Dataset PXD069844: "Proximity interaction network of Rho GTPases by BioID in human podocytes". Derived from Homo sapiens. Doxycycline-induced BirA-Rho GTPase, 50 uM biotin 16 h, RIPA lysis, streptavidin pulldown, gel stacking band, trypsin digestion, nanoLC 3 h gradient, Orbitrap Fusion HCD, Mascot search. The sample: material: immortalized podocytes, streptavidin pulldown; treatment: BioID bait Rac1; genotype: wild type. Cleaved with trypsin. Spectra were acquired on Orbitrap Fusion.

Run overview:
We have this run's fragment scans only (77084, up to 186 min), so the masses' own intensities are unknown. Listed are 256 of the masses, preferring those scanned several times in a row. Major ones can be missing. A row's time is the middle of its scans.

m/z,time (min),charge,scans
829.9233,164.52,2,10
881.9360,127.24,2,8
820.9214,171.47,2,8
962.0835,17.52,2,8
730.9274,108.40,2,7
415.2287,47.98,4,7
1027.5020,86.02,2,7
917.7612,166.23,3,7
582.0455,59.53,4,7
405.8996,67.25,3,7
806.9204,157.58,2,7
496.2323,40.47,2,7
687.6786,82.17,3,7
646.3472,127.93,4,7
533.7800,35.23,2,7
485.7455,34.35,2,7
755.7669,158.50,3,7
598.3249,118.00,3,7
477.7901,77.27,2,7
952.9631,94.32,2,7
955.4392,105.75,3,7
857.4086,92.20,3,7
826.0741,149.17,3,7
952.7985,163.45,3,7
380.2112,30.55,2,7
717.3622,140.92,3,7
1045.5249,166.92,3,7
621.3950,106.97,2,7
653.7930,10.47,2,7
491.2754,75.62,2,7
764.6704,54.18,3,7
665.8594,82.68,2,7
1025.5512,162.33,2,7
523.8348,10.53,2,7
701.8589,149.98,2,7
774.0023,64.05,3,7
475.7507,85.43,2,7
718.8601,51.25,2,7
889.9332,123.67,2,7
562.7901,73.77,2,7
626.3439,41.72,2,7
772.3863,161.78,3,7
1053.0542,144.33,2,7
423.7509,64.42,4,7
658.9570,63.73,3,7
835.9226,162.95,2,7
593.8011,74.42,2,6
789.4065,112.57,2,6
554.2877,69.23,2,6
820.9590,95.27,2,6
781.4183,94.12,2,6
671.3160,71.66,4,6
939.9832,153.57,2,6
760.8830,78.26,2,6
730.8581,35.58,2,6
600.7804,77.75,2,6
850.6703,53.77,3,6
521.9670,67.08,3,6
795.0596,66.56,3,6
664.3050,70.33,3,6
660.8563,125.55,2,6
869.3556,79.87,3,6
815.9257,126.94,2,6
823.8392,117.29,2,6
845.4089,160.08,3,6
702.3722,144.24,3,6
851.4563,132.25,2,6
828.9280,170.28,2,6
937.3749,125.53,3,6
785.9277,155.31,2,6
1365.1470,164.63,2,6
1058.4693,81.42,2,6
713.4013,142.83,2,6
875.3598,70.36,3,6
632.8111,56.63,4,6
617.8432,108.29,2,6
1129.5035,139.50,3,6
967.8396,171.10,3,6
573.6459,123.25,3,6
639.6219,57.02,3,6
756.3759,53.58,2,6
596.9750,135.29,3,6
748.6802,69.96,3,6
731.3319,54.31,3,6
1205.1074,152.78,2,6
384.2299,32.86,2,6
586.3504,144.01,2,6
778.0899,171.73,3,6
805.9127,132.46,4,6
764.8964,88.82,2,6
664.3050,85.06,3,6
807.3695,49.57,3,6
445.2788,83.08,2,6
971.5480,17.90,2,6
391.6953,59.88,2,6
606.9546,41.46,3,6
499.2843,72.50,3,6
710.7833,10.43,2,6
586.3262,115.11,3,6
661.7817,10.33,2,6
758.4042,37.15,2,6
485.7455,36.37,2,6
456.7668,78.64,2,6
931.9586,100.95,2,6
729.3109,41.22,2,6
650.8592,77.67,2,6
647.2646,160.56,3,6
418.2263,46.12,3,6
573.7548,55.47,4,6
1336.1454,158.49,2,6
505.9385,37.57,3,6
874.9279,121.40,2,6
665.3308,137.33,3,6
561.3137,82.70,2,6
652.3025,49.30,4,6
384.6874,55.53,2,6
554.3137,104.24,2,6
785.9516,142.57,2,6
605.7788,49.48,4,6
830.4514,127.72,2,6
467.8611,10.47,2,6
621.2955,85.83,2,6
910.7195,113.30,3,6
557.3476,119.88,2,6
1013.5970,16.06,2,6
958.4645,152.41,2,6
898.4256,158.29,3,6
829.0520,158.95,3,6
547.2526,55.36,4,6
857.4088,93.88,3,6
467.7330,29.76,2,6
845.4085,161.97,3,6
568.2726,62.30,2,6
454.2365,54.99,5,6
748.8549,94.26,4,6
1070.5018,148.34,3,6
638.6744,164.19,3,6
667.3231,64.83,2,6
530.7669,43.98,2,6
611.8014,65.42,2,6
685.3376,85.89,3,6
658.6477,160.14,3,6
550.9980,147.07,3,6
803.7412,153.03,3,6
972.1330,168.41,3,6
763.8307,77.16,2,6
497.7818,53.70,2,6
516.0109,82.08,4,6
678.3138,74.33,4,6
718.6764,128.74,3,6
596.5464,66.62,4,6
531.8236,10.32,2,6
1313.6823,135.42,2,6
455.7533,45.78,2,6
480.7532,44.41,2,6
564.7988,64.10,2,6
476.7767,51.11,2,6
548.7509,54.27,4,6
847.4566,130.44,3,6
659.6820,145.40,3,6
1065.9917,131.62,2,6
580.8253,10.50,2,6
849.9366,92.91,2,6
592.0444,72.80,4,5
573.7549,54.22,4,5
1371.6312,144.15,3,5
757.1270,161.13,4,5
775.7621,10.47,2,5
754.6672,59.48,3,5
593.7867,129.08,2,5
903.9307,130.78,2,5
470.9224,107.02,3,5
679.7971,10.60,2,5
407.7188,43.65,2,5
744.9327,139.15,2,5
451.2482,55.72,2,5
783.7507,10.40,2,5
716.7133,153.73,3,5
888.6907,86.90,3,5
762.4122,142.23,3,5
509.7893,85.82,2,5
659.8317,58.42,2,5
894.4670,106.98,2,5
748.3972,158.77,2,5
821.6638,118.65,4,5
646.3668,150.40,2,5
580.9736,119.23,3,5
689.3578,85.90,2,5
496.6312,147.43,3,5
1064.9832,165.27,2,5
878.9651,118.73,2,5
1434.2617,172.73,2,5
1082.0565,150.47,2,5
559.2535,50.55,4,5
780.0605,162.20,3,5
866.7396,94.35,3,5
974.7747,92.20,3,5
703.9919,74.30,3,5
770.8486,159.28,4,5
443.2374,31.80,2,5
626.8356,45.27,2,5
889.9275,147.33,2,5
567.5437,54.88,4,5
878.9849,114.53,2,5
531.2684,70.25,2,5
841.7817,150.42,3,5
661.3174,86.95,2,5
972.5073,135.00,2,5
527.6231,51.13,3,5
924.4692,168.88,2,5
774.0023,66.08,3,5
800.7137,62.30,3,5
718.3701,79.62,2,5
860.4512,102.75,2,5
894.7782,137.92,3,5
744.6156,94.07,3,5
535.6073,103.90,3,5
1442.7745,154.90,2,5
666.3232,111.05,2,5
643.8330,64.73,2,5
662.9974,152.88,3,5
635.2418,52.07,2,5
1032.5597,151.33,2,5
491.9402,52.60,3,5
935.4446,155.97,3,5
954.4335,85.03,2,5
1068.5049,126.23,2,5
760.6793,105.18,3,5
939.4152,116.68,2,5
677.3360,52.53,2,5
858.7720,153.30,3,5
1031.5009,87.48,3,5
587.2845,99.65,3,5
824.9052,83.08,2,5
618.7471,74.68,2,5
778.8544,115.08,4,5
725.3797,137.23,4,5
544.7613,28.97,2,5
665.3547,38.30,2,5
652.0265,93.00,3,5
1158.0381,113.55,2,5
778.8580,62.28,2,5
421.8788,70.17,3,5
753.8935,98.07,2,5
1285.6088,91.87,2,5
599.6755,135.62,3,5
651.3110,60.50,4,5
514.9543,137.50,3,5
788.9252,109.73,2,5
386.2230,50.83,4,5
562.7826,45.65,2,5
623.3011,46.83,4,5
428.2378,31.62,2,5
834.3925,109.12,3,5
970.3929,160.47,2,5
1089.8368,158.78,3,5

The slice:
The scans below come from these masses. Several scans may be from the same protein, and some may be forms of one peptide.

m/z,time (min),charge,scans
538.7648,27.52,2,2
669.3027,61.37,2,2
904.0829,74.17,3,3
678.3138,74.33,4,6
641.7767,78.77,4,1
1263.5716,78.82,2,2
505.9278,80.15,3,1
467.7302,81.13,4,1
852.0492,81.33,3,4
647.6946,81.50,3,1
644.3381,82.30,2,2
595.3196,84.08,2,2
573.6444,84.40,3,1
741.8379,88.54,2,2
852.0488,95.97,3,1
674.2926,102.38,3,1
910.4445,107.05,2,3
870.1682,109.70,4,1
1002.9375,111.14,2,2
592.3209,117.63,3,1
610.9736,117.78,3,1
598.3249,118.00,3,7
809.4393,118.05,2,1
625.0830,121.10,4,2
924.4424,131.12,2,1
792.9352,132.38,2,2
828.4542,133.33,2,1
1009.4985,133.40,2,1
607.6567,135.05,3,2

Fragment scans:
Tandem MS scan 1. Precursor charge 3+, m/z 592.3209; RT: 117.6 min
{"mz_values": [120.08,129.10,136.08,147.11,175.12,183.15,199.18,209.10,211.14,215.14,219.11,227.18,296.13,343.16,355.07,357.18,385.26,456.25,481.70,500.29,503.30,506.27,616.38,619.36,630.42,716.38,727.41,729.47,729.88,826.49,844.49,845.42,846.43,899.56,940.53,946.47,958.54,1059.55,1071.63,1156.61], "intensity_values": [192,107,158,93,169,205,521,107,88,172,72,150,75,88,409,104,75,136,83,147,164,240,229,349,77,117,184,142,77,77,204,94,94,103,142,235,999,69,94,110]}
Annotated peaks: y1 (175.12) | y3 (385.26) | y4 (500.29) | y6 (716.38) | y7 (845.42) | y8 (946.47) | y9 (1059.55) | y10 (1156.61) | b2 (209.10) | b3 (296.13) | b5 (506.27) | b6 (619.36) | imm F (120.08) | y7 13C (846.43)
Top hit: HASPILPITEFS[-18.0106]DIPR, 0.75 / HASPILPITEFSD[-18.0106]IPR, 0.05
Too few site-determining ions to place the modification firmly.
Source protein: Lamina-associated polypeptide 2, isoforms beta/gamma (TMPO, P42167)

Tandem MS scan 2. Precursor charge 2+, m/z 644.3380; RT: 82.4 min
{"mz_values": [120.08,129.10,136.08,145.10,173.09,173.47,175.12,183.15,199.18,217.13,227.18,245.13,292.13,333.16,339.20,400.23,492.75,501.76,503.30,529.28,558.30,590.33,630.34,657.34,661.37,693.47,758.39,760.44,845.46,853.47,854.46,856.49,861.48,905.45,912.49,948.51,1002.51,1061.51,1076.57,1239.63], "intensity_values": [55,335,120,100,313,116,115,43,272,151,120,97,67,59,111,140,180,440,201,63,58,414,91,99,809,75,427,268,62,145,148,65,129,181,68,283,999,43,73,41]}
Annotated peaks: y1 (175.12) | y3 (400.23) | y4 (529.28) | y5 (657.34) | y6 (758.39) | y7 (905.45) | y8 (1002.51) | y8++ (501.76) | y9++ (558.30) | b2 (173.09) | y8-H2O++ (492.75) | a2 (145.10) | int. PF-CO (217.13) | int. PF (245.13) | imm F (120.08)
Top hit: TAIPFTQEPQR, 0.99
Source protein: Cytoplasmic FMR1-interacting protein 2 (CYFIP2, Q96F07)
Looks chimeric with: IIKPLQYQSTVASGTVAR, charge 3, m/z 644.70; its peaks: b2 (227.18) | y5 (503.30) | y6 (590.33) | y7 (661.37) | b6 (693.47) | y8 (760.44) | y9 (861.48) | y10 (948.51) | y11 (1076.57) | y12 (1239.63)

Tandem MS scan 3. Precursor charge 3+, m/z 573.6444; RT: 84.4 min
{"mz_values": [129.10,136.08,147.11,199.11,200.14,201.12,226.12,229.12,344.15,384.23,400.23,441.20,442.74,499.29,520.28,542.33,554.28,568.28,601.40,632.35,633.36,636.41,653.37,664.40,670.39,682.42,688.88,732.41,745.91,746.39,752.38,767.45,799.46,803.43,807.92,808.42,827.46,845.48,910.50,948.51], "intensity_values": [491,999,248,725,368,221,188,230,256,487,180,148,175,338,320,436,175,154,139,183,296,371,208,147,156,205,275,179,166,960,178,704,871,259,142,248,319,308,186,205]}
Annotated peaks: y1 (147.11) | y5 (520.28) | y6 (633.36) | y9 (948.51) | y14++ (745.91) | y15++ (803.43) | b2 (229.12) | b3 (344.15) | y1-H2O (129.10) | a2 (201.12)
Top hit: LDDLVSKSEVLGTQSK, 0.99
Source protein: Synaptobrevin homolog YKT6 (YKT6, O15498)

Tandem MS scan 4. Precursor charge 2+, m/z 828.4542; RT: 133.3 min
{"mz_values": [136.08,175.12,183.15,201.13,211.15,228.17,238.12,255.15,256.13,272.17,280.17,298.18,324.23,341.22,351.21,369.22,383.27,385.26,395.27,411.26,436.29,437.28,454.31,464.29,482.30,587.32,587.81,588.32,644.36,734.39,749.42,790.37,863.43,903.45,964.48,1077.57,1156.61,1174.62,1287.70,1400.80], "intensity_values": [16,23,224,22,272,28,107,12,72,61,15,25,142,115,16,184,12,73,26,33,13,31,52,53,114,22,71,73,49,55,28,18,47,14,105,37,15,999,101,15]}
Annotated peaks: y1 (175.12) | y2 (272.17) | y3 (385.26) | y5 (587.32) | y6 (734.39) | y7 (863.43) | y8 (964.48) | y9 (1077.57) | y10 (1174.62) | y10++ (587.81) | y11 (1287.70) | y11++ (644.36) | y12 (1400.80) | y13++ (749.42) | b3 (256.13) | b4 (369.22) | b5 (482.30) | y2-NH3 (255.15) | b3-H2O (238.12) | b4-H2O (351.21) | b5-H2O (464.29) | a4 (341.22) | a5 (454.31) | int. PI-CO (183.15) | int. PI (211.15) | int. SPI-H2O (280.17) | int. SPI (298.18) | int. PIL (324.23) | int. SPIL (411.26) | y10++ 13C (588.32)
Top hit: ASPILPITEFSDIPR, 0.99
Source protein: Lamina-associated polypeptide 2, isoforms beta/gamma (TMPO, P42167)

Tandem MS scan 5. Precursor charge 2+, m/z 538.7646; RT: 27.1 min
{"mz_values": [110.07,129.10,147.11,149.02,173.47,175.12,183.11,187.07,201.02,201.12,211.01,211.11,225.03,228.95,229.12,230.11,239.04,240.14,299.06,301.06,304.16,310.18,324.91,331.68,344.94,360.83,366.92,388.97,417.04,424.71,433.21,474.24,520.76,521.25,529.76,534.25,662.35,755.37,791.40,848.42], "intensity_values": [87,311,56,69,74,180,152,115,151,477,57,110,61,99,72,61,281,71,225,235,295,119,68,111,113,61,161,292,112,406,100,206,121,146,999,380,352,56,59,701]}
Annotated peaks: y1 (175.12) | y2 (304.16) | y3 (433.21) | y4 (534.25) | y5 (662.35) | y5++ (331.68) | y6 (791.40) | y7 (848.42) | y7++ (424.71) | y8++ (474.24) | b2 (229.12) | b2-H2O (211.11) | b7-H2O (755.37) | a2 (201.12) | prec-H2O++ (529.76) | int. GE (187.07)
Top hit: EVGEKTEER, 0.99
Source protein: Lamina-associated polypeptide 2, isoforms beta/gamma (TMPO, P42167)

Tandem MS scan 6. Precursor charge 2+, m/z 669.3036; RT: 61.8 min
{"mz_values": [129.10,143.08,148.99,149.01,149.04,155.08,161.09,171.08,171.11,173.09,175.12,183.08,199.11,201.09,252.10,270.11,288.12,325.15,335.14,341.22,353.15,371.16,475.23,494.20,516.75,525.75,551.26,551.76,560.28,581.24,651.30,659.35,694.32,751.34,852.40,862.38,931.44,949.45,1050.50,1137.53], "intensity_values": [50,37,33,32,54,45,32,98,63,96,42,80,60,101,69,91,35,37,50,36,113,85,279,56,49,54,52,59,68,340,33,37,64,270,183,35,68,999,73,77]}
Annotated peaks: y1 (175.12) | y4 (494.20) | y5 (581.24) | y6 (694.32) | y7 (751.34) | y8 (852.40) | y9 (949.45) | y9++ (475.23) | y10 (1050.50) | y10++ (525.75) | y11 (1137.53) | b2 (201.09) | b3 (288.12) | y9-H2O (931.44) | y10-H2O++ (516.75) | b2-H2O (183.08) | b3-H2O (270.11) | b4-H2O (371.16) | a2 (173.09) | int. GI (171.11) | int. TP (199.11)
Top hit: EASTPTGISASC[+58.0055]R, 0.99
Source protein: Lamina-associated polypeptide 2, isoforms beta/gamma (TMPO, P42167)

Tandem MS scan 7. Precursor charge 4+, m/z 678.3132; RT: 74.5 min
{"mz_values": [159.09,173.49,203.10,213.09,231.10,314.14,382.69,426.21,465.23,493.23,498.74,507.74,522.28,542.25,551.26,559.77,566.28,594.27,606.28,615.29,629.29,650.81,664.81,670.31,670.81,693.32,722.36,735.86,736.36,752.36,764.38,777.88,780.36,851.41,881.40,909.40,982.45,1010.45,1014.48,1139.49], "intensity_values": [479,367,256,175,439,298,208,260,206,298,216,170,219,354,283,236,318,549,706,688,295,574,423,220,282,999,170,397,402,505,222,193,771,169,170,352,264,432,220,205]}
Annotated peaks: y5 (493.23) | y6 (594.27) | y7 (780.36) | y8 (909.40) | y9 (1010.45) | y10 (1139.49) | b4 (522.28) | b6 (764.38) | b6++ (382.69) | b7 (851.41) | b7++ (426.21) | b8 (1014.48) | b8++ (507.74) | b9++ (551.26) | b10++ (615.29) | b11++ (650.81) | b13++ (735.86) | b8-H2O++ (498.74) | b9-H2O++ (542.25) | b10-H2O++ (606.28) | b12-H2O++ (670.31) | b12-NH3++ (670.81) | int. TE-CO (203.10) | int. TE-H2O (213.09) | int. TE (231.10) | imm W (159.09) | b13++ 13C (736.36)
Top hit: RVEHNQSYSQAGITETEWTS[+27.9949]GSSK, 0.25 / RVEHNQSYSQAGITETEWTSGS[+27.9949]SK, 0.25 / RVEHNQSYSQAGITETEWTSGSS[+27.9949]K, 0.25 / RVEHNQSYSQAGITETEWT[+27.9949]SGSSK, 0.10
Too few site-determining ions to place the modification firmly.
Source protein: Lamina-associated polypeptide 2, isoforms beta/gamma (TMPO, P42167)

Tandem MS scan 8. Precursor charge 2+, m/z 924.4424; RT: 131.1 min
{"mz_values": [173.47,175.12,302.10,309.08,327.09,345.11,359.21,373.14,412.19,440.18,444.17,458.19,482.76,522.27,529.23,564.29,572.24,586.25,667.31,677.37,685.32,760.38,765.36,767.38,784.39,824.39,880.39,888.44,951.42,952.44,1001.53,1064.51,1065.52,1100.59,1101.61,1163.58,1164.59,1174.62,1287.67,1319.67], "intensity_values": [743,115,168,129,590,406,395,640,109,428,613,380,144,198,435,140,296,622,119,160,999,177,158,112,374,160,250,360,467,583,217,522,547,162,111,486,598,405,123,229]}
Annotated peaks: y1 (175.12) | y3 (359.21) | y4 (522.27) | y6 (765.36) | y7 (880.39) | y8 (951.42) | y9 (1064.51) | y10 (1163.58) | y12 (1319.67) | b3 (345.11) | b4 (458.19) | b5 (529.23) | b6 (586.25) | b7 (685.32) | b8 (784.39) | b3-H2O (327.09) | b4-H2O (440.18) | b7-H2O (667.31) | b11-H2O (1065.52) | y10 13C (1164.59)
Top hit: [+27.9949]-NDSLAGVVIADNEYPSR, 0.90
Source protein: Synaptobrevin homolog YKT6 (YKT6, O15498)

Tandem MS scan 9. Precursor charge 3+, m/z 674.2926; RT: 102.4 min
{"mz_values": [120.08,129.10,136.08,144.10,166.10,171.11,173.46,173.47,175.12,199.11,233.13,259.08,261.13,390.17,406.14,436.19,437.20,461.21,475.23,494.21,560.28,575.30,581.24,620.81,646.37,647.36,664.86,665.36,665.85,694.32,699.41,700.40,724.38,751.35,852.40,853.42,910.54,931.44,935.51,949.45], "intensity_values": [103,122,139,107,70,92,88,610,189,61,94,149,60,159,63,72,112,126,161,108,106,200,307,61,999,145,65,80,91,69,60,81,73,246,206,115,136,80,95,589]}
Relative to scan 6, the neutral mass is about 683.26 Da heavier. Recurring here: scan 6's y1, y4, y5, y6, y7, y8, y9 and y9++.
Annotated peaks: y1 (175.12) | y4 (494.21) | y5 (581.24) | y6 (694.32) | y7 (751.35) | y8 (852.40) | y9 (949.45) | y9++ (475.23) | y9-H2O (931.44) | b2-H2O (259.08) | b3-H2O (406.14) | int. PYE (390.17) | int. PYEA (461.21) | imm F (120.08) | imm Y (136.08)
Top hit: EM[+15.9949]FPYEASTPTGISASC[+58.0055]R, 0.90
Source protein: Lamina-associated polypeptide 2, isoforms beta/gamma (TMPO, P42167)

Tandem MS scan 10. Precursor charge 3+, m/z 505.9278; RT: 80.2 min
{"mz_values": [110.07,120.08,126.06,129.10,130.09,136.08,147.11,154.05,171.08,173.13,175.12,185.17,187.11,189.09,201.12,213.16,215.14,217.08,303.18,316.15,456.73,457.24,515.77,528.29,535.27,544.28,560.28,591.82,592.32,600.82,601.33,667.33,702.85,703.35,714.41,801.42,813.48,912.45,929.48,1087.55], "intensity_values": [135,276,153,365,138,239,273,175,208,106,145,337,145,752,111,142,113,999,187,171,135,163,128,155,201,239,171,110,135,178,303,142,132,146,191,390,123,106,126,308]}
Annotated peaks: y1 (147.11) | y3 (457.24) | y4 (528.29) | y6 (801.42) | y7 (929.48) | y8++ (515.77) | y9 (1087.55) | y9++ (544.28) | y10++ (600.82) | b2 (217.08) | b3 (316.15) | y1-H2O (129.10) | y1-NH3 (130.09) | y7-NH3 (912.45) | y7-NH3++ (456.73) | y9-H2O++ (535.27) | y10-H2O++ (591.82) | a2 (189.09) | int. VL-CO (185.17) | int. VL (213.16) | imm F (120.08) | imm Y (136.08) | y10-H2O++ 13C (592.32)
Top hit: SEVLGTQSK[+58.0055]AFYK, 0.75
Source protein: Synaptobrevin homolog YKT6 (YKT6, O15498), if the peptide is right

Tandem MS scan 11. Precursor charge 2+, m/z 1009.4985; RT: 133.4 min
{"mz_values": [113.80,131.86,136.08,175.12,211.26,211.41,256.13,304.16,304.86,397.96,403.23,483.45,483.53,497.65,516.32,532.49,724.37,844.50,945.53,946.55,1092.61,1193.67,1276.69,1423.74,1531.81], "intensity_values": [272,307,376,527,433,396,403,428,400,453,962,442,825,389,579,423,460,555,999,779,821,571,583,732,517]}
Annotated peaks: y1 (175.12) | y2 (304.16) | y3 (403.23) | y4 (516.32) | y7 (844.50) | y8 (945.53) | y9 (1092.61) | y10 (1193.67) | y11-CH4SO (1276.69) | b3-H2O (256.13)
Top hit: SSVQEFM[+15.9949]TFTSQLIVER, 0.99
Source protein: Synaptobrevin homolog YKT6 (YKT6, O15498)

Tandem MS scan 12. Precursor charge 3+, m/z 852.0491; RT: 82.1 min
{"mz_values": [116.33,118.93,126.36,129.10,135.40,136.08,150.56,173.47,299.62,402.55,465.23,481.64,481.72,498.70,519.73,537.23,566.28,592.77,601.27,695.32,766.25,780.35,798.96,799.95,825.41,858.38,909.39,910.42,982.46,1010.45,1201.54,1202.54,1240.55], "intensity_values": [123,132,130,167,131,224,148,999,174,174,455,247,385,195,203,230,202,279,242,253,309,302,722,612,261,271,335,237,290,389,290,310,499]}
Annotated peaks: no ion series assigned
Top hit: unassigned

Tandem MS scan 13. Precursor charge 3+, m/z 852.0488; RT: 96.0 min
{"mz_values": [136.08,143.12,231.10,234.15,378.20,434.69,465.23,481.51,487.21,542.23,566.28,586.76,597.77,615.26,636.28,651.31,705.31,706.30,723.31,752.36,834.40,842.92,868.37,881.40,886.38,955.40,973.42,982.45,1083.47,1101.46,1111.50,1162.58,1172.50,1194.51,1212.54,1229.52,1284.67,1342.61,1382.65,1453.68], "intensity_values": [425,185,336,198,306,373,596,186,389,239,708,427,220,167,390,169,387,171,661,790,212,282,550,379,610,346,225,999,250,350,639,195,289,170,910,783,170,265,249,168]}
Annotated peaks: y2 (234.15) | y4 (378.20) | y5 (465.23) | y6 (566.28) | y7 (752.36) | y8 (881.40) | y9 (982.45) | y10 (1111.50) | y11 (1212.54) | y13 (1382.65) | y14 (1453.68) | b5 (636.28) | b6 (723.31) | b7 (886.38) | b8 (973.42) | b8++ (487.21) | b9 (1101.46) | b10 (1172.50) | b10++ (586.76) | b11 (1229.52) | b11++ (615.26) | b12 (1342.61) | y11-H2O (1194.51) | y11-H2O++ (597.77) | b6-H2O (705.31) | b7-H2O (868.37) | b7-H2O++ (434.69) | b8-H2O (955.40) | b9-H2O (1083.47) | b9-H2O++ (542.23) | int. TE (231.10) | imm Y (136.08)
Top hit: [+27.9949]-VEHNQSYSQAGITETEWTSGSSK, 0.65
Source protein: Lamina-associated polypeptide 2, isoforms beta/gamma (TMPO, P42167), if the peptide is right

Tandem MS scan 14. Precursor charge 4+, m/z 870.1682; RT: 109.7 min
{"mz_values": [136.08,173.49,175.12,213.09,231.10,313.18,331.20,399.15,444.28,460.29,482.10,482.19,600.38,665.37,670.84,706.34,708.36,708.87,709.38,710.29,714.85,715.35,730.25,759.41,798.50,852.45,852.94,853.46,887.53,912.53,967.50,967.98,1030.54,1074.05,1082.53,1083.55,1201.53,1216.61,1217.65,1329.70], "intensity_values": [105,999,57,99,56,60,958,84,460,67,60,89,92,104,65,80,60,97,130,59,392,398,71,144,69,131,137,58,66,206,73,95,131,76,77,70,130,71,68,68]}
Annotated peaks: y1 (175.12) | y4 (460.29) | y7 (798.50) | y9 (912.53) | y13 (1329.70) | y13++ (665.37) | y14++ (708.87) | y15++ (759.41) | y16++ (852.45) | y18++ (967.50) | y20++ (1082.53) | b11 (1201.53) | imm Y (136.08)
Top hit: VEHNQSYSQAGITETEWTSGSSK[+58.0055]GGPLQALTR, 0.35
Source protein: Lamina-associated polypeptide 2, isoforms beta/gamma (TMPO, P42167), if the peptide is right

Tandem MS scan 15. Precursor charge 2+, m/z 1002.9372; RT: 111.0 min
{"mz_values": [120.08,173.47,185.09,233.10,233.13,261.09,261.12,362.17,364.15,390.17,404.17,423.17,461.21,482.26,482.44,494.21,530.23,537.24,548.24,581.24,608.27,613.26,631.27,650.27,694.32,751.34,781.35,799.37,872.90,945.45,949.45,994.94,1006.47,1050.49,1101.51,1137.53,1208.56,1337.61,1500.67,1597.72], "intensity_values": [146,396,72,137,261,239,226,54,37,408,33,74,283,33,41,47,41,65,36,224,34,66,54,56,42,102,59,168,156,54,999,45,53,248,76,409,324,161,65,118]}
Relative to scan 9, this peptide measures about 16.00 Da lighter. Shared peaks include that scan's y4, y5, y6, y7 and y9.
Annotated peaks: y3 (423.17) | y4 (494.21) | y5 (581.24) | y6 (694.32) | y7 (751.34) | y9 (949.45) | y10 (1050.49) | y11 (1137.53) | y12 (1208.56) | y13 (1337.61) | y14 (1500.67) | y15 (1597.72) | y15++ (799.37) | y16++ (872.90) | b2 (261.09) | b5-H2O (650.27) | a2 (233.10) | int. PY-CO (233.13) | int. PY (261.12) | int. YEA (364.15) | int. PYE (390.17) | int. PYEA (461.21) | int. FPYE (537.24) | int. PYEAS (548.24) | imm F (120.08)
Top hit: EMFPYEASTPTGISASC[+58.0055]R, 0.99
Source protein: Lamina-associated polypeptide 2, isoforms beta/gamma (TMPO, P42167)

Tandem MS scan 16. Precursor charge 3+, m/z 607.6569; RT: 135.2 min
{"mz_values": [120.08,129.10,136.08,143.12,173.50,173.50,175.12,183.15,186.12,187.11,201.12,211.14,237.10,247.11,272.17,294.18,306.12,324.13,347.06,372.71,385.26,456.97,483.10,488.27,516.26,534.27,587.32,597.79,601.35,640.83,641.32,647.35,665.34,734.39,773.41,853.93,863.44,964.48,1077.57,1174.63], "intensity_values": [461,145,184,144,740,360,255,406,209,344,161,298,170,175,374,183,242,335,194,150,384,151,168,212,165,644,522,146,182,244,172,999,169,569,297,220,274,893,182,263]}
Against scan 4, this peptide measures about 165.06 Da heavier. Recurring here: that scan's y2, y3, y5, y6, y7, y8, y9 and y10. Moved by the same mass: scan 4's b4 to 534.27 (b5 here), b5 to 647.35 (b6 here).
Annotated peaks: y1 (175.12) | y2 (272.17) | y3 (385.26) | y5 (587.32) | y6 (734.39) | y7 (863.44) | y8 (964.48) | y9 (1077.57) | y10 (1174.63) | b2 (237.10) | b3 (324.13) | b5 (534.27) | b6 (647.35) | b7++ (372.71) | b3-H2O (306.12) | b5-H2O (516.26) | int. PI-CO (183.15) | int. PI (211.14) | imm F (120.08)
Top hit: [+27.9949]-HASPILPITEFSDIPR, 0.85
Source protein: Lamina-associated polypeptide 2, isoforms beta/gamma (TMPO, P42167)

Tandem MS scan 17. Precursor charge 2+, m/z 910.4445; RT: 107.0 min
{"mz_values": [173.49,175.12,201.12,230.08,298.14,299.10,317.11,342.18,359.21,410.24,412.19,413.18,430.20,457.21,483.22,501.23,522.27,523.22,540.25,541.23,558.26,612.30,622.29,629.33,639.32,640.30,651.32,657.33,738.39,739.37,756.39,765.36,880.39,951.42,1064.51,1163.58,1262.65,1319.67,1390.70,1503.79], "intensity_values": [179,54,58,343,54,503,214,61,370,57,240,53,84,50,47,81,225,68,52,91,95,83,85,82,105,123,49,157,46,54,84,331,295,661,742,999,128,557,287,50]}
Relative to scan 8, the neutral mass is about 28.00 Da lighter. Recurring here: that scan's y3, y4, y6, y7, y8, y9, y10 and y12. Moved by the same mass: that scan's b3 to 317.11, b4 to 430.20, b5 to 501.23, b6 to 558.26, b7 to 657.33.
Annotated peaks: y1 (175.12) | y3 (359.21) | y4 (522.27) | y5 (651.32) | y6 (765.36) | y7 (880.39) | y8 (951.42) | y9 (1064.51) | y10 (1163.58) | y11 (1262.65) | y12 (1319.67) | y13 (1390.70) | y14 (1503.79) | b2 (230.08) | b3 (317.11) | b4 (430.20) | b5 (501.23) | b6 (558.26) | b7 (657.33) | b8 (756.39) | y3-NH3 (342.18) | b3-H2O (299.10) | b4-H2O (412.19) | b5-H2O (483.22) | b6-H2O (540.25) | b6-NH3 (541.23) | b7-H2O (639.32) | b7-NH3 (640.30) | b8-H2O (738.39) | b8-NH3 (739.37) | a7 (629.33) | int. SL (201.12)
Top hit: NDSLAGVVIADNEYPSR, 0.99
Source protein: Synaptobrevin homolog YKT6 (YKT6, O15498)

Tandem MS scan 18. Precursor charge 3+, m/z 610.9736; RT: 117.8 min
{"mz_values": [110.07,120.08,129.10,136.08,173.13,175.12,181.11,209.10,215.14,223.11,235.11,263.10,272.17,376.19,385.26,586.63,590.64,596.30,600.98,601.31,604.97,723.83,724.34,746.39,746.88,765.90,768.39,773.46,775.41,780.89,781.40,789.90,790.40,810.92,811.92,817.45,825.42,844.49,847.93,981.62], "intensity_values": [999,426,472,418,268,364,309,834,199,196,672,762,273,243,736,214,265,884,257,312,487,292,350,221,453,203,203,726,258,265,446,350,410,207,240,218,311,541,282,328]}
Annotated peaks: no ion series assigned
Top hit: none found

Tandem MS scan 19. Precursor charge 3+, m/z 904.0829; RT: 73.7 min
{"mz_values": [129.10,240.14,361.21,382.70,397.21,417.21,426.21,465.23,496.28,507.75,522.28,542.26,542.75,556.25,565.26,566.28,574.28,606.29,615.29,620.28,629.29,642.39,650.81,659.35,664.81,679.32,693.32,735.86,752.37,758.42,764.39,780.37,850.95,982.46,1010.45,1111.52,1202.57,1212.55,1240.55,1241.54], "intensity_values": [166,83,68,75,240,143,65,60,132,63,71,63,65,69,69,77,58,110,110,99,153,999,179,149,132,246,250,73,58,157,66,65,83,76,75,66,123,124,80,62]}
Annotated peaks: y5 (465.23) | y6 (566.28) | y7 (752.37) | y9 (982.46) | y10 (1111.52) | y10++ (556.25) | y11 (1212.55) | b4 (522.28) | b6 (764.39) | b6++ (382.70) | b7++ (426.21) | b8++ (507.75) | b9++ (565.26) | b10++ (629.29) | b11++ (664.81) | b12++ (693.32) | y1-H2O (129.10) | b7-H2O++ (417.21) | b10-NH3 (1240.55) | b10-H2O++ (620.28)
Top hit: RVEHNQSYS[+27.9949]QAGITETEWTSGSSK, 0.60 / RVEHNQSYSQAGIT[+27.9949]ETEWTSGSSK, 0.15 / RVEHNQSYSQAGITET[+27.9949]EWTSGSSK, 0.05 / RVEHNQS[+27.9949]YSQAGITETEWTSGSSK, 0.05
Too few site-determining ions to place the modification firmly.
Source protein: Lamina-associated polypeptide 2, isoforms beta/gamma (TMPO, P42167)

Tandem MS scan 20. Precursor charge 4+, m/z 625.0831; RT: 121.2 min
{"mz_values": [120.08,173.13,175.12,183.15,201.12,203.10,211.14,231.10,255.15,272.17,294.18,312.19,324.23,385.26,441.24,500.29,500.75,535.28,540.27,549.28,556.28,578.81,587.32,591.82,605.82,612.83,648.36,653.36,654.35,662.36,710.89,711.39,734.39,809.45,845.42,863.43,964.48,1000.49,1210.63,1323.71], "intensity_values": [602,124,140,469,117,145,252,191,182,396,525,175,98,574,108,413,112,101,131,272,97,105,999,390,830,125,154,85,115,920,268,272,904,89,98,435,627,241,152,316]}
Against scan 4, the neutral mass is about 841.41 Da heavier. The peaks in common include scan 4's y1, y2, y3, y5, y6, y7 and y8. Moved by the same mass: scan 4's b4 to 1210.63 (b11 here), b5 to 1323.71 (b12 here).
Annotated peaks: y1 (175.12) | y2 (272.17) | y3 (385.26) | y4 (500.29) | y5 (587.32) | y6 (734.39) | y7 (863.43) | y8 (964.48) | b2 (201.12) | b9 (1000.49) | b9++ (500.75) | b10++ (549.28) | b11 (1210.63) | b11++ (605.82) | b12 (1323.71) | b12++ (662.36) | b13++ (710.89) | y2-NH3 (255.15) | y7-H2O (845.42) | y10-H2O++ (578.81) | b10-H2O++ (540.27) | b12-H2O++ (653.36) | a2 (173.13) | int. PI-CO (183.15) | int. TE-CO (203.10) | int. PI (211.14) | int. TE (231.10) | int. PIT-H2O (294.18) | int. PIT (312.19) | int. PIL (324.23) | int. PITE (441.24) | imm F (120.08) | b13++ 13C (711.39)
Top hit: VTGNFK[+58.0055]HASPILPITEFSDIPR, 0.65
Source protein: Lamina-associated polypeptide 2, isoforms beta/gamma (TMPO, P42167), if the peptide is right

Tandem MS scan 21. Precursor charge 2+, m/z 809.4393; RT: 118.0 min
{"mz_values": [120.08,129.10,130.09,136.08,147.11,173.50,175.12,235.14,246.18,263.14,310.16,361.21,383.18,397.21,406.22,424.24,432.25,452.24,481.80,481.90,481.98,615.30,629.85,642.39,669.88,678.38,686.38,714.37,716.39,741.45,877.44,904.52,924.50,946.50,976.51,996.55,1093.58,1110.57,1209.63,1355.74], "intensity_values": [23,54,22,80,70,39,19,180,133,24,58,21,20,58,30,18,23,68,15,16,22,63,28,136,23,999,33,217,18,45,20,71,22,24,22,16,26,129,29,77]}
Annotated peaks: y1 (147.11) | y2 (246.18) | y3 (361.21) | y4 (432.25) | y6 (642.39) | y7 (741.45) | y8 (904.52) | y9++ (629.85) | y10 (1355.74) | y10++ (678.38) | b2 (263.14) | b4 (714.37) | b5 (877.44) | b6 (976.51) | y1-H2O (129.10) | y1-NH3 (130.09) | a2 (235.14) | a4 (686.38) | int. PLAD (397.21) | int. PK[+226.0776]-CO (424.24) | int. PK[+226.0776] (452.24) | int. PK[+226.0776]Y (615.30) | imm Y (136.08)
Top hit: YVPK[+226.0776]YVPLADVK, 0.90
Source protein: Lamina-associated polypeptide 2, isoforms beta/gamma (TMPO, P42167)

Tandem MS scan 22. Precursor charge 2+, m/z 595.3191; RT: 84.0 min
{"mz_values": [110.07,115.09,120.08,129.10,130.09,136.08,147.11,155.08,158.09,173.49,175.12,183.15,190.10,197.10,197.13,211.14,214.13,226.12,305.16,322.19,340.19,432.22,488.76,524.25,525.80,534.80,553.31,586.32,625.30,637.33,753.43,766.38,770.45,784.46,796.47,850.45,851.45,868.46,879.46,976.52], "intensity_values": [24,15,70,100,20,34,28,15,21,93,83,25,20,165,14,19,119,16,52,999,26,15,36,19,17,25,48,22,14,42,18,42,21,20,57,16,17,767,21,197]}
Annotated peaks: y1 (175.12) | y2 (322.19) | y4 (524.25) | y5 (637.33) | y6 (766.38) | y7 (879.46) | y8 (976.52) | y8++ (488.76) | b2 (214.13) | b5 (553.31) | b7 (753.43) | b8 (868.46) | y1-NH3 (158.09) | y2-NH3 (305.16) | b2-NH3 (197.10) | b8-H2O (850.45) | prec-H2O++ (586.32) | int. PL-CO (183.15) | int. PL (211.14) | int. PLE (340.19) | imm F (120.08) | b8-H2O 13C (851.45)
Top hit: GRPLELSDFR, 0.99
Source protein: Lamina-associated polypeptide 2, isoforms beta/gamma (TMPO, P42167)

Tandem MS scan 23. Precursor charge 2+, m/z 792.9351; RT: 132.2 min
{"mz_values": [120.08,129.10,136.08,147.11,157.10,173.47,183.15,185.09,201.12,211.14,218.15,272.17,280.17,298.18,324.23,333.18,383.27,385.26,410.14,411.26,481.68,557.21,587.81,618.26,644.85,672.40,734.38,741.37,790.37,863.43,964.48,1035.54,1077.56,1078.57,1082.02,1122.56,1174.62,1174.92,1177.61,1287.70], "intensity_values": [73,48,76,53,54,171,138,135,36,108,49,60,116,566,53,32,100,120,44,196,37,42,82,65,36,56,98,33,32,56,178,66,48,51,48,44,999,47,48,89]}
Against scan 4, the neutral mass is about 71.04 Da lighter. Recurring here: scan 4's y3, y6, y7, y8, y9, y10, y10++ and y11. Shifted by that mass: scan 4's b3 to 185.09 (b2 here), b4 to 298.18 (b3 here), b5 to 411.26 (b4 here).
Annotated peaks: y2 (272.17) | y3 (385.26) | y6 (734.38) | y7 (863.43) | y8 (964.48) | y9 (1077.56) | y10 (1174.62) | y10++ (587.81) | y11 (1287.70) | b2 (185.09) | b3 (298.18) | b4 (411.26) | b3-H2O (280.17) | a2 (157.10) | a4 (383.27) | int. PI-CO (183.15) | int. PI (211.14) | int. PIL (324.23) | imm F (120.08) | y9 13C (1078.57)
Top hit: SPILPITEFSDIPR, 0.99
Source protein: Lamina-associated polypeptide 2, isoforms beta/gamma (TMPO, P42167)

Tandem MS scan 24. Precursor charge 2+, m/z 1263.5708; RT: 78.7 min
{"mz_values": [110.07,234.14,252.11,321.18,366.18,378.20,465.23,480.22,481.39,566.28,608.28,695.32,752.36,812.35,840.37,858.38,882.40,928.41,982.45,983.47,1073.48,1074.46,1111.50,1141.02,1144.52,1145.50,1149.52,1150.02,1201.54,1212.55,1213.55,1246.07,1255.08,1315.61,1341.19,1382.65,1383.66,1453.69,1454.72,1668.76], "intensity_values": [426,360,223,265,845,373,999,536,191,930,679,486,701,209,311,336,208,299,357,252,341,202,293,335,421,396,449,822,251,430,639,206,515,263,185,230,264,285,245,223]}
Annotated peaks: y2 (234.14) | y3 (321.18) | y4 (378.20) | y5 (465.23) | y6 (566.28) | y7 (752.36) | y9 (982.45) | y10 (1111.50) | y11 (1212.55) | y13 (1382.65) | y14 (1453.69) | y21++ (1149.52) | b3 (366.18) | b4 (480.22) | b5 (608.28) | b6 (695.32) | b7 (858.38) | b9 (1073.48) | b10 (1144.52) | b11 (1201.54) | y21-NH3++ (1141.02) | b7-H2O (840.37) | prec-NH3++ (1255.08) | int. HN (252.11) | imm H (110.07) | y21++ 13C (1150.02) | y11 13C (1213.55) | y13 13C (1383.66)
Top hit: VEHNQSYSQAGITETEWTSGSSK, 0.99
Source protein: Lamina-associated polypeptide 2, isoforms beta/gamma (TMPO, P42167)

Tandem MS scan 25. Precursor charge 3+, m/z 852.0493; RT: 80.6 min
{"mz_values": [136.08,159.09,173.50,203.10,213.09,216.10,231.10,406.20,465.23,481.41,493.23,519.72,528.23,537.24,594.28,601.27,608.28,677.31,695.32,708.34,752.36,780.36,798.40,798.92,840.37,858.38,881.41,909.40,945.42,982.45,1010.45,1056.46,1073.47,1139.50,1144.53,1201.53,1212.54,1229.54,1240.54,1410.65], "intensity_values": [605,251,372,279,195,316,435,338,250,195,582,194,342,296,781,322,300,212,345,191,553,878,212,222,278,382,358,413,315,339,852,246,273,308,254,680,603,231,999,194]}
Annotated peaks: y4 (406.20) | y5 (493.23) | y6 (594.28) | y7 (780.36) | y8 (909.40) | y9 (1010.45) | y10 (1139.50) | y11 (1240.54) | y12++ (677.31) | y13 (1410.65) | b5 (608.28) | b6 (695.32) | b7 (858.38) | b8 (945.42) | b9 (1073.47) | b9++ (537.24) | b10 (1144.53) | b11 (1201.53) | b11++ (601.27) | b13++ (708.34) | b7-H2O (840.37) | b9-NH3 (1056.46) | b9-H2O++ (528.23) | int. TE-CO (203.10) | int. TE-H2O (213.09) | int. QS (216.10) | int. TE (231.10) | imm Y (136.08) | imm W (159.09)
Top hit: VEHNQSYSQAGITETEWTSGS[+27.9949]SK, 0.45 / VEHNQSYSQAGITETEWTSGSS[+27.9949]K, 0.45
Too few site-determining ions to place the modification firmly.
Source protein: Lamina-associated polypeptide 2, isoforms beta/gamma (TMPO, P42167)

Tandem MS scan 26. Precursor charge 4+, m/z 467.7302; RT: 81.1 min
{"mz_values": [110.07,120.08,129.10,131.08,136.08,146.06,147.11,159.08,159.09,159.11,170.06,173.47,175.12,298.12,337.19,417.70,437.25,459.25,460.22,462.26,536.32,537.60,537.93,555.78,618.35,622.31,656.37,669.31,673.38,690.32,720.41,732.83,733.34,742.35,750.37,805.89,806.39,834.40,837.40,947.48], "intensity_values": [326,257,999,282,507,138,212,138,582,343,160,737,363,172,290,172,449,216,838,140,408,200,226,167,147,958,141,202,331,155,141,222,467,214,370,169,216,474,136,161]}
Annotated peaks: y1 (175.12) | y3 (437.25) | y4 (536.32) | y5 (673.38) | y5++ (337.19) | y6 (834.40) | y6++ (417.70) | y7 (947.48) | y8++ (555.78) | y12++ (805.89) | y12+++ (537.60) | b2 (159.08) | y5-NH3 (656.37) | y11-H2O++ (732.83) | a2 (131.08) | imm H (110.07) | imm Y (136.08) | y12+++ 13C (537.93) | y12++ 13C (806.39)
Top hit: ASVKEQDYLC[+58.0055]HVYVR, 0.99
Source protein: Synaptobrevin homolog YKT6 (YKT6, O15498)

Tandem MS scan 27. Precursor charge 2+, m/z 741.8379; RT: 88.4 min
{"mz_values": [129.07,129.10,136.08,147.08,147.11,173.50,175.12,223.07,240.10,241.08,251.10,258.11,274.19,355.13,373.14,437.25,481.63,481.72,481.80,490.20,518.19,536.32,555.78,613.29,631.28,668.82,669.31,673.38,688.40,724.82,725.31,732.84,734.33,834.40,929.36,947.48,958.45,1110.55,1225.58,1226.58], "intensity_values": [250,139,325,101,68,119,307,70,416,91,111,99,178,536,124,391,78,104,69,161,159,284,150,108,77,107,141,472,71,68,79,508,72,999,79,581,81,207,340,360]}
Compared with scan 26, this peptide measures about 385.23 Da lighter. Shared peaks include that scan's y1, y3, y4, y5, y6, y7 and y8++. Moved by the same mass, divided by the ion's charge: scan 26's y12++ to 613.29 (y9++ here).
Annotated peaks: y1 (175.12) | y2 (274.19) | y3 (437.25) | y4 (536.32) | y5 (673.38) | y6 (834.40) | y7 (947.48) | y8 (1110.55) | y8++ (555.78) | y9 (1225.58) | y9++ (613.29) | b2 (258.11) | b3 (373.14) | b2-H2O (240.10) | b2-NH3 (241.08) | b3-H2O (355.13) | b4-H2O (518.19) | b5-H2O (631.28) | prec-H2O++ (732.84) | imm Y (136.08) | y9 13C (1226.58)
Top hit: EQDYLC[+58.0055]HVYVR, 0.99
Source protein: Synaptobrevin homolog YKT6 (YKT6, O15498)

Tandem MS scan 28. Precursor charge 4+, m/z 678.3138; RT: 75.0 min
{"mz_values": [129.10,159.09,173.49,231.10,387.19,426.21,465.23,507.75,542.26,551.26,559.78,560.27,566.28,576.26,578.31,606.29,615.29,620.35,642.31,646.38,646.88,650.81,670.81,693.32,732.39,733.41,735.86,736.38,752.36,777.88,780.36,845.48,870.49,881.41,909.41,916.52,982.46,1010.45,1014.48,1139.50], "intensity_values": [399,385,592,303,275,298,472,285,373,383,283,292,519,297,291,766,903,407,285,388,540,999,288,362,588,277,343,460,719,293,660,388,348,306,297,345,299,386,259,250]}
Compared with scan 24, the neutral mass is about 184.10 Da heavier. Recurring here: scan 24's y5, y6 and y7.
Annotated peaks: y5 (465.23) | y6 (566.28) | y7 (752.36) | y8 (881.41) | y9 (1010.45) | y10 (1139.50) | b7++ (426.21) | b8 (1014.48) | b8++ (507.75) | b9++ (551.26) | b10++ (615.29) | b11++ (650.81) | b13++ (735.86) | y1-H2O (129.10) | b9-H2O++ (542.26) | b10-H2O++ (606.29) | b11-NH3++ (642.31) | b12-NH3++ (670.81) | b14-NH3++ (777.88) | int. TE (231.10) | imm W (159.09)
Top hit: RVEHNQSYSQAGITET[+27.9949]EWTSGSSK, 0.65 / RVEHNQSYSQAGIT[+27.9949]ETEWTSGSSK, 0.10 / RVEHNQSYSQAGITETEWT[+27.9949]SGSSK, 0.05
Too few site-determining ions to place the modification firmly.
Source protein: Lamina-associated polypeptide 2, isoforms beta/gamma (TMPO, P42167), if the peptide is right

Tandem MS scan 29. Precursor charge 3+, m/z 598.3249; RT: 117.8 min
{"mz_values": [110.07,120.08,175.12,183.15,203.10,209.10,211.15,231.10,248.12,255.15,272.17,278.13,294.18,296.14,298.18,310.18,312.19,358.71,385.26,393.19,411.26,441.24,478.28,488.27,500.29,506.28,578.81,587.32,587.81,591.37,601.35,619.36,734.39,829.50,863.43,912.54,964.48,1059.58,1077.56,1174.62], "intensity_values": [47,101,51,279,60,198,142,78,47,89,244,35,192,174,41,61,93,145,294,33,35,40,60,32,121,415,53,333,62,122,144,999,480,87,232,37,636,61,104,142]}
Against scan 16, this peptide measures about 28.00 Da lighter. The peaks in common include scan 16's y2, y3, y5, y6, y7, y8, y9 and y10. Shifted by that mass, divided by the ion's charge: that scan's b2 to 209.10, b3 to 296.14, b5 to 506.28, b6 to 619.36, b7++ to 358.71.
Annotated peaks: y1 (175.12) | y2 (272.17) | y3 (385.26) | y4 (500.29) | y5 (587.32) | y6 (734.39) | y7 (863.43) | y8 (964.48) | y9 (1077.56) | y10 (1174.62) | y10++ (587.81) | b2 (209.10) | b3 (296.14) | b4 (393.19) | b5 (506.28) | b6 (619.36) | b6++ (310.18) | b7++ (358.71) | b8 (829.50) | y2-NH3 (255.15) | y10-H2O++ (578.81) | b3-H2O (278.13) | b5-H2O (488.27) | b6-H2O (601.35) | b9-H2O (912.54) | a5 (478.28) | a6 (591.37) | int. PI-CO (183.15) | int. TE-CO (203.10) | int. PI (211.15) | int. TE (231.10) | int. PIT-H2O (294.18) | int. SPI (298.18) | int. PIT (312.19) | int. SPIL (411.26) | int. PITE (441.24) | imm H (110.07) | imm F (120.08)
Top hit: HASPILPITEFSDIPR, 0.99
Source protein: Lamina-associated polypeptide 2, isoforms beta/gamma (TMPO, P42167)

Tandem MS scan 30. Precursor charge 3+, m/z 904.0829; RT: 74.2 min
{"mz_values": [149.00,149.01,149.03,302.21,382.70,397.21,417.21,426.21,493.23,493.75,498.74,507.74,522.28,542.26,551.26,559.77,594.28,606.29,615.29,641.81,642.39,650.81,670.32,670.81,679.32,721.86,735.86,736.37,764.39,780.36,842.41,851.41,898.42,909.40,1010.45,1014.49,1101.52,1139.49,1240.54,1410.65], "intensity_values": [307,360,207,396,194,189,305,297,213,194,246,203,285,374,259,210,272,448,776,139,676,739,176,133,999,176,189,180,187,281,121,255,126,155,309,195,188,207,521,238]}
Annotated peaks: y5 (493.23) | y6 (594.28) | y7 (780.36) | y8 (909.40) | y9 (1010.45) | y10 (1139.49) | y11 (1240.54) | y13 (1410.65) | b4 (522.28) | b6 (764.39) | b6++ (382.70) | b7 (851.41) | b7++ (426.21) | b8 (1014.49) | b8++ (507.74) | b9 (1101.52) | b9++ (551.26) | b10++ (615.29) | b11++ (650.81) | b12++ (679.32) | b13++ (735.86) | b7-H2O++ (417.21) | b8-H2O++ (498.74) | b9-H2O++ (542.26) | b10-H2O++ (606.29) | b11-H2O++ (641.81) | b12-H2O++ (670.32) | b12-NH3++ (670.81) | prec-NH3+++ (898.42)
Top hit: RVEHNQSYSQAGITETEWTSGS[+27.9949]SK, 0.30 / RVEHNQSYSQAGITETEWTS[+27.9949]GSSK, 0.30 / RVEHNQSYSQAGITETEWTSGSS[+27.9949]K, 0.30
Too few site-determining ions to place the modification firmly.
Source protein: Lamina-associated polypeptide 2, isoforms beta/gamma (TMPO, P42167)

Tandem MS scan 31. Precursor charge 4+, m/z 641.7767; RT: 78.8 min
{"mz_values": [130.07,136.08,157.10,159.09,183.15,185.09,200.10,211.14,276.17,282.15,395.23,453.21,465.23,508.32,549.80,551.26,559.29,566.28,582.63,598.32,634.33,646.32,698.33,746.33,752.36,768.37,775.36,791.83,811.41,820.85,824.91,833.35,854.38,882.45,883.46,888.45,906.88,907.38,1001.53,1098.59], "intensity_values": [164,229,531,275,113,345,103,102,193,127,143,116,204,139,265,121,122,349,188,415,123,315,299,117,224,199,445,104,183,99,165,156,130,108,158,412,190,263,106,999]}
Annotated peaks: y5 (465.23) | y6 (566.28) | y7 (752.36) | y14++ (746.33) | b14++ (791.83) | b16++ (906.88) | b15-H2O++ (833.35) | imm Y (136.08) | imm W (159.09) | b16++ 13C (907.38)
Top hit: VEHNQSYSQAGITETEWTSGSSK, carrying a calcium ion in place of two protons (+37.947 Da) at an undetermined site, 0.40
Source protein: Lamina-associated polypeptide 2, isoforms beta/gamma (TMPO, P42167), if the peptide is right

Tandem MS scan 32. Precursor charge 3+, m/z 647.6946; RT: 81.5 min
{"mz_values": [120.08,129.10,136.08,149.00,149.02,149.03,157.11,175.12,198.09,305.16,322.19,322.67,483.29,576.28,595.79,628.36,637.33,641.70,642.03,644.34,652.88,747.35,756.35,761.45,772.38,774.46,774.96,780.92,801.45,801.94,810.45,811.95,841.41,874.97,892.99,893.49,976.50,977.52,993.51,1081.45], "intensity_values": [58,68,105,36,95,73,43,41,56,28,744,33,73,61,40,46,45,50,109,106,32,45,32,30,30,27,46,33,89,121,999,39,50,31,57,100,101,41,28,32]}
Annotated peaks: y1 (175.12) | y2 (322.19) | y16++ (892.99) | b9++ (483.29) | b12++ (652.88) | b15++ (810.45) | y1-H2O (157.11) | y2-NH3 (305.16) | b15-H2O++ (801.45) | b15-NH3++ (801.94) | prec-H2O+++ (641.70) | prec-NH3+++ (642.03) | imm F (120.08) | y16++ 13C (893.49)
Top hit: RPIK[+58.0055]GAAGRPLELSDFR, 0.35
Source protein: Lamina-associated polypeptide 2, isoforms beta/gamma (TMPO, P42167), if the peptide is right

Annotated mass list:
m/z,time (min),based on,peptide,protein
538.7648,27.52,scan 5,EVGEKTEER,TMPO
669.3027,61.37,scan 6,EASTPTGISASC[+58.0055]R,TMPO
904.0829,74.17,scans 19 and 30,RVEHNQSYS[+27.9949]QAGITETEWTSGSSK (site uncertain),TMPO
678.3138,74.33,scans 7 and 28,RVEHNQSYSQAGITET[+27.9949]EWTSGSSK (uncertain),"TMPO, if the peptide is right"
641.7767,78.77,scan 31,"VEHNQSYSQAGITETEWTSGSSK plus a calcium ion in place of two protons (+37.947 Da), site not determined (only a guess)","TMPO, if the peptide is right"
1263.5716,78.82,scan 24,VEHNQSYSQAGITETEWTSGSSK,TMPO
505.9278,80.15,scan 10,SEVLGTQSK[+58.0055]AFYK (uncertain),"YKT6, if the peptide is right"
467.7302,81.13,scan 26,ASVKEQDYLC[+58.0055]HVYVR,YKT6
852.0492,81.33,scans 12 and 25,VEHNQSYSQAGITETEWTSGS[+27.9949]SK (site uncertain),TMPO
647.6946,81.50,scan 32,RPIK[+58.0055]GAAGRPLELSDFR (only a guess),"TMPO, if the peptide is right"
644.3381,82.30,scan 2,TAIPFTQEPQR,CYFIP2
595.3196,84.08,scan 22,GRPLELSDFR,TMPO
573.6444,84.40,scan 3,LDDLVSKSEVLGTQSK,YKT6
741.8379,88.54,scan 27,EQDYLC[+58.0055]HVYVR,YKT6
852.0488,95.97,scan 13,[+27.9949]-VEHNQSYSQAGITETEWTSGSSK (uncertain),"TMPO, if the peptide is right"
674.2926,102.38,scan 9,EM[+15.9949]FPYEASTPTGISASC[+58.0055]R,TMPO
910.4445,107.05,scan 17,NDSLAGVVIADNEYPSR,YKT6
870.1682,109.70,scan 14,VEHNQSYSQAGITETEWTSGSSK[+58.0055]GGPLQALTR (only a guess),"TMPO, if the peptide is right"
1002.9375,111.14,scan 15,EMFPYEASTPTGISASC[+58.0055]R,TMPO
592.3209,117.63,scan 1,HASPILPITEFS[-18.0106]DIPR (site uncertain),TMPO
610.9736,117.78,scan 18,unknown,-
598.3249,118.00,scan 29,HASPILPITEFSDIPR,TMPO
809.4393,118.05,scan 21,YVPK[+226.0776]YVPLADVK,TMPO
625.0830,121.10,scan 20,VTGNFK[+58.0055]HASPILPITEFSDIPR (uncertain),"TMPO, if the peptide is right"
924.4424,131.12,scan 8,[+27.9949]-NDSLAGVVIADNEYPSR,YKT6
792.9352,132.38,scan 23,SPILPITEFSDIPR,TMPO
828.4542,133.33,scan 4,ASPILPITEFSDIPR,TMPO
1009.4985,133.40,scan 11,SSVQEFM[+15.9949]TFTSQLIVER,YKT6
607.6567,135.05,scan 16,[+27.9949]-HASPILPITEFSDIPR,TMPO

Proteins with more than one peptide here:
- Scans 1, 4, 5, 6, 7, 9, 15, 16, 19, 21, 22, 23, 24, 25, 29 and 30: 10 peptides of Lamina-associated polypeptide 2, isoforms beta/gamma (TMPO, P42167). These scans cover residues 216-239, 304-319, 330-338, 347-364, 372-381 and 390-401 of its 454 residues. Scans 13, 14, 20, 28, 31 and 32 may belong here too.
- Scans 3, 8, 11, 17, 26 and 27: 5 peptides of Synaptobrevin homolog YKT6 (YKT6, O15498). These scans cover residues 34-50, 57-88 and 167-182 of its 198 residues. Scan 10 may belong here too.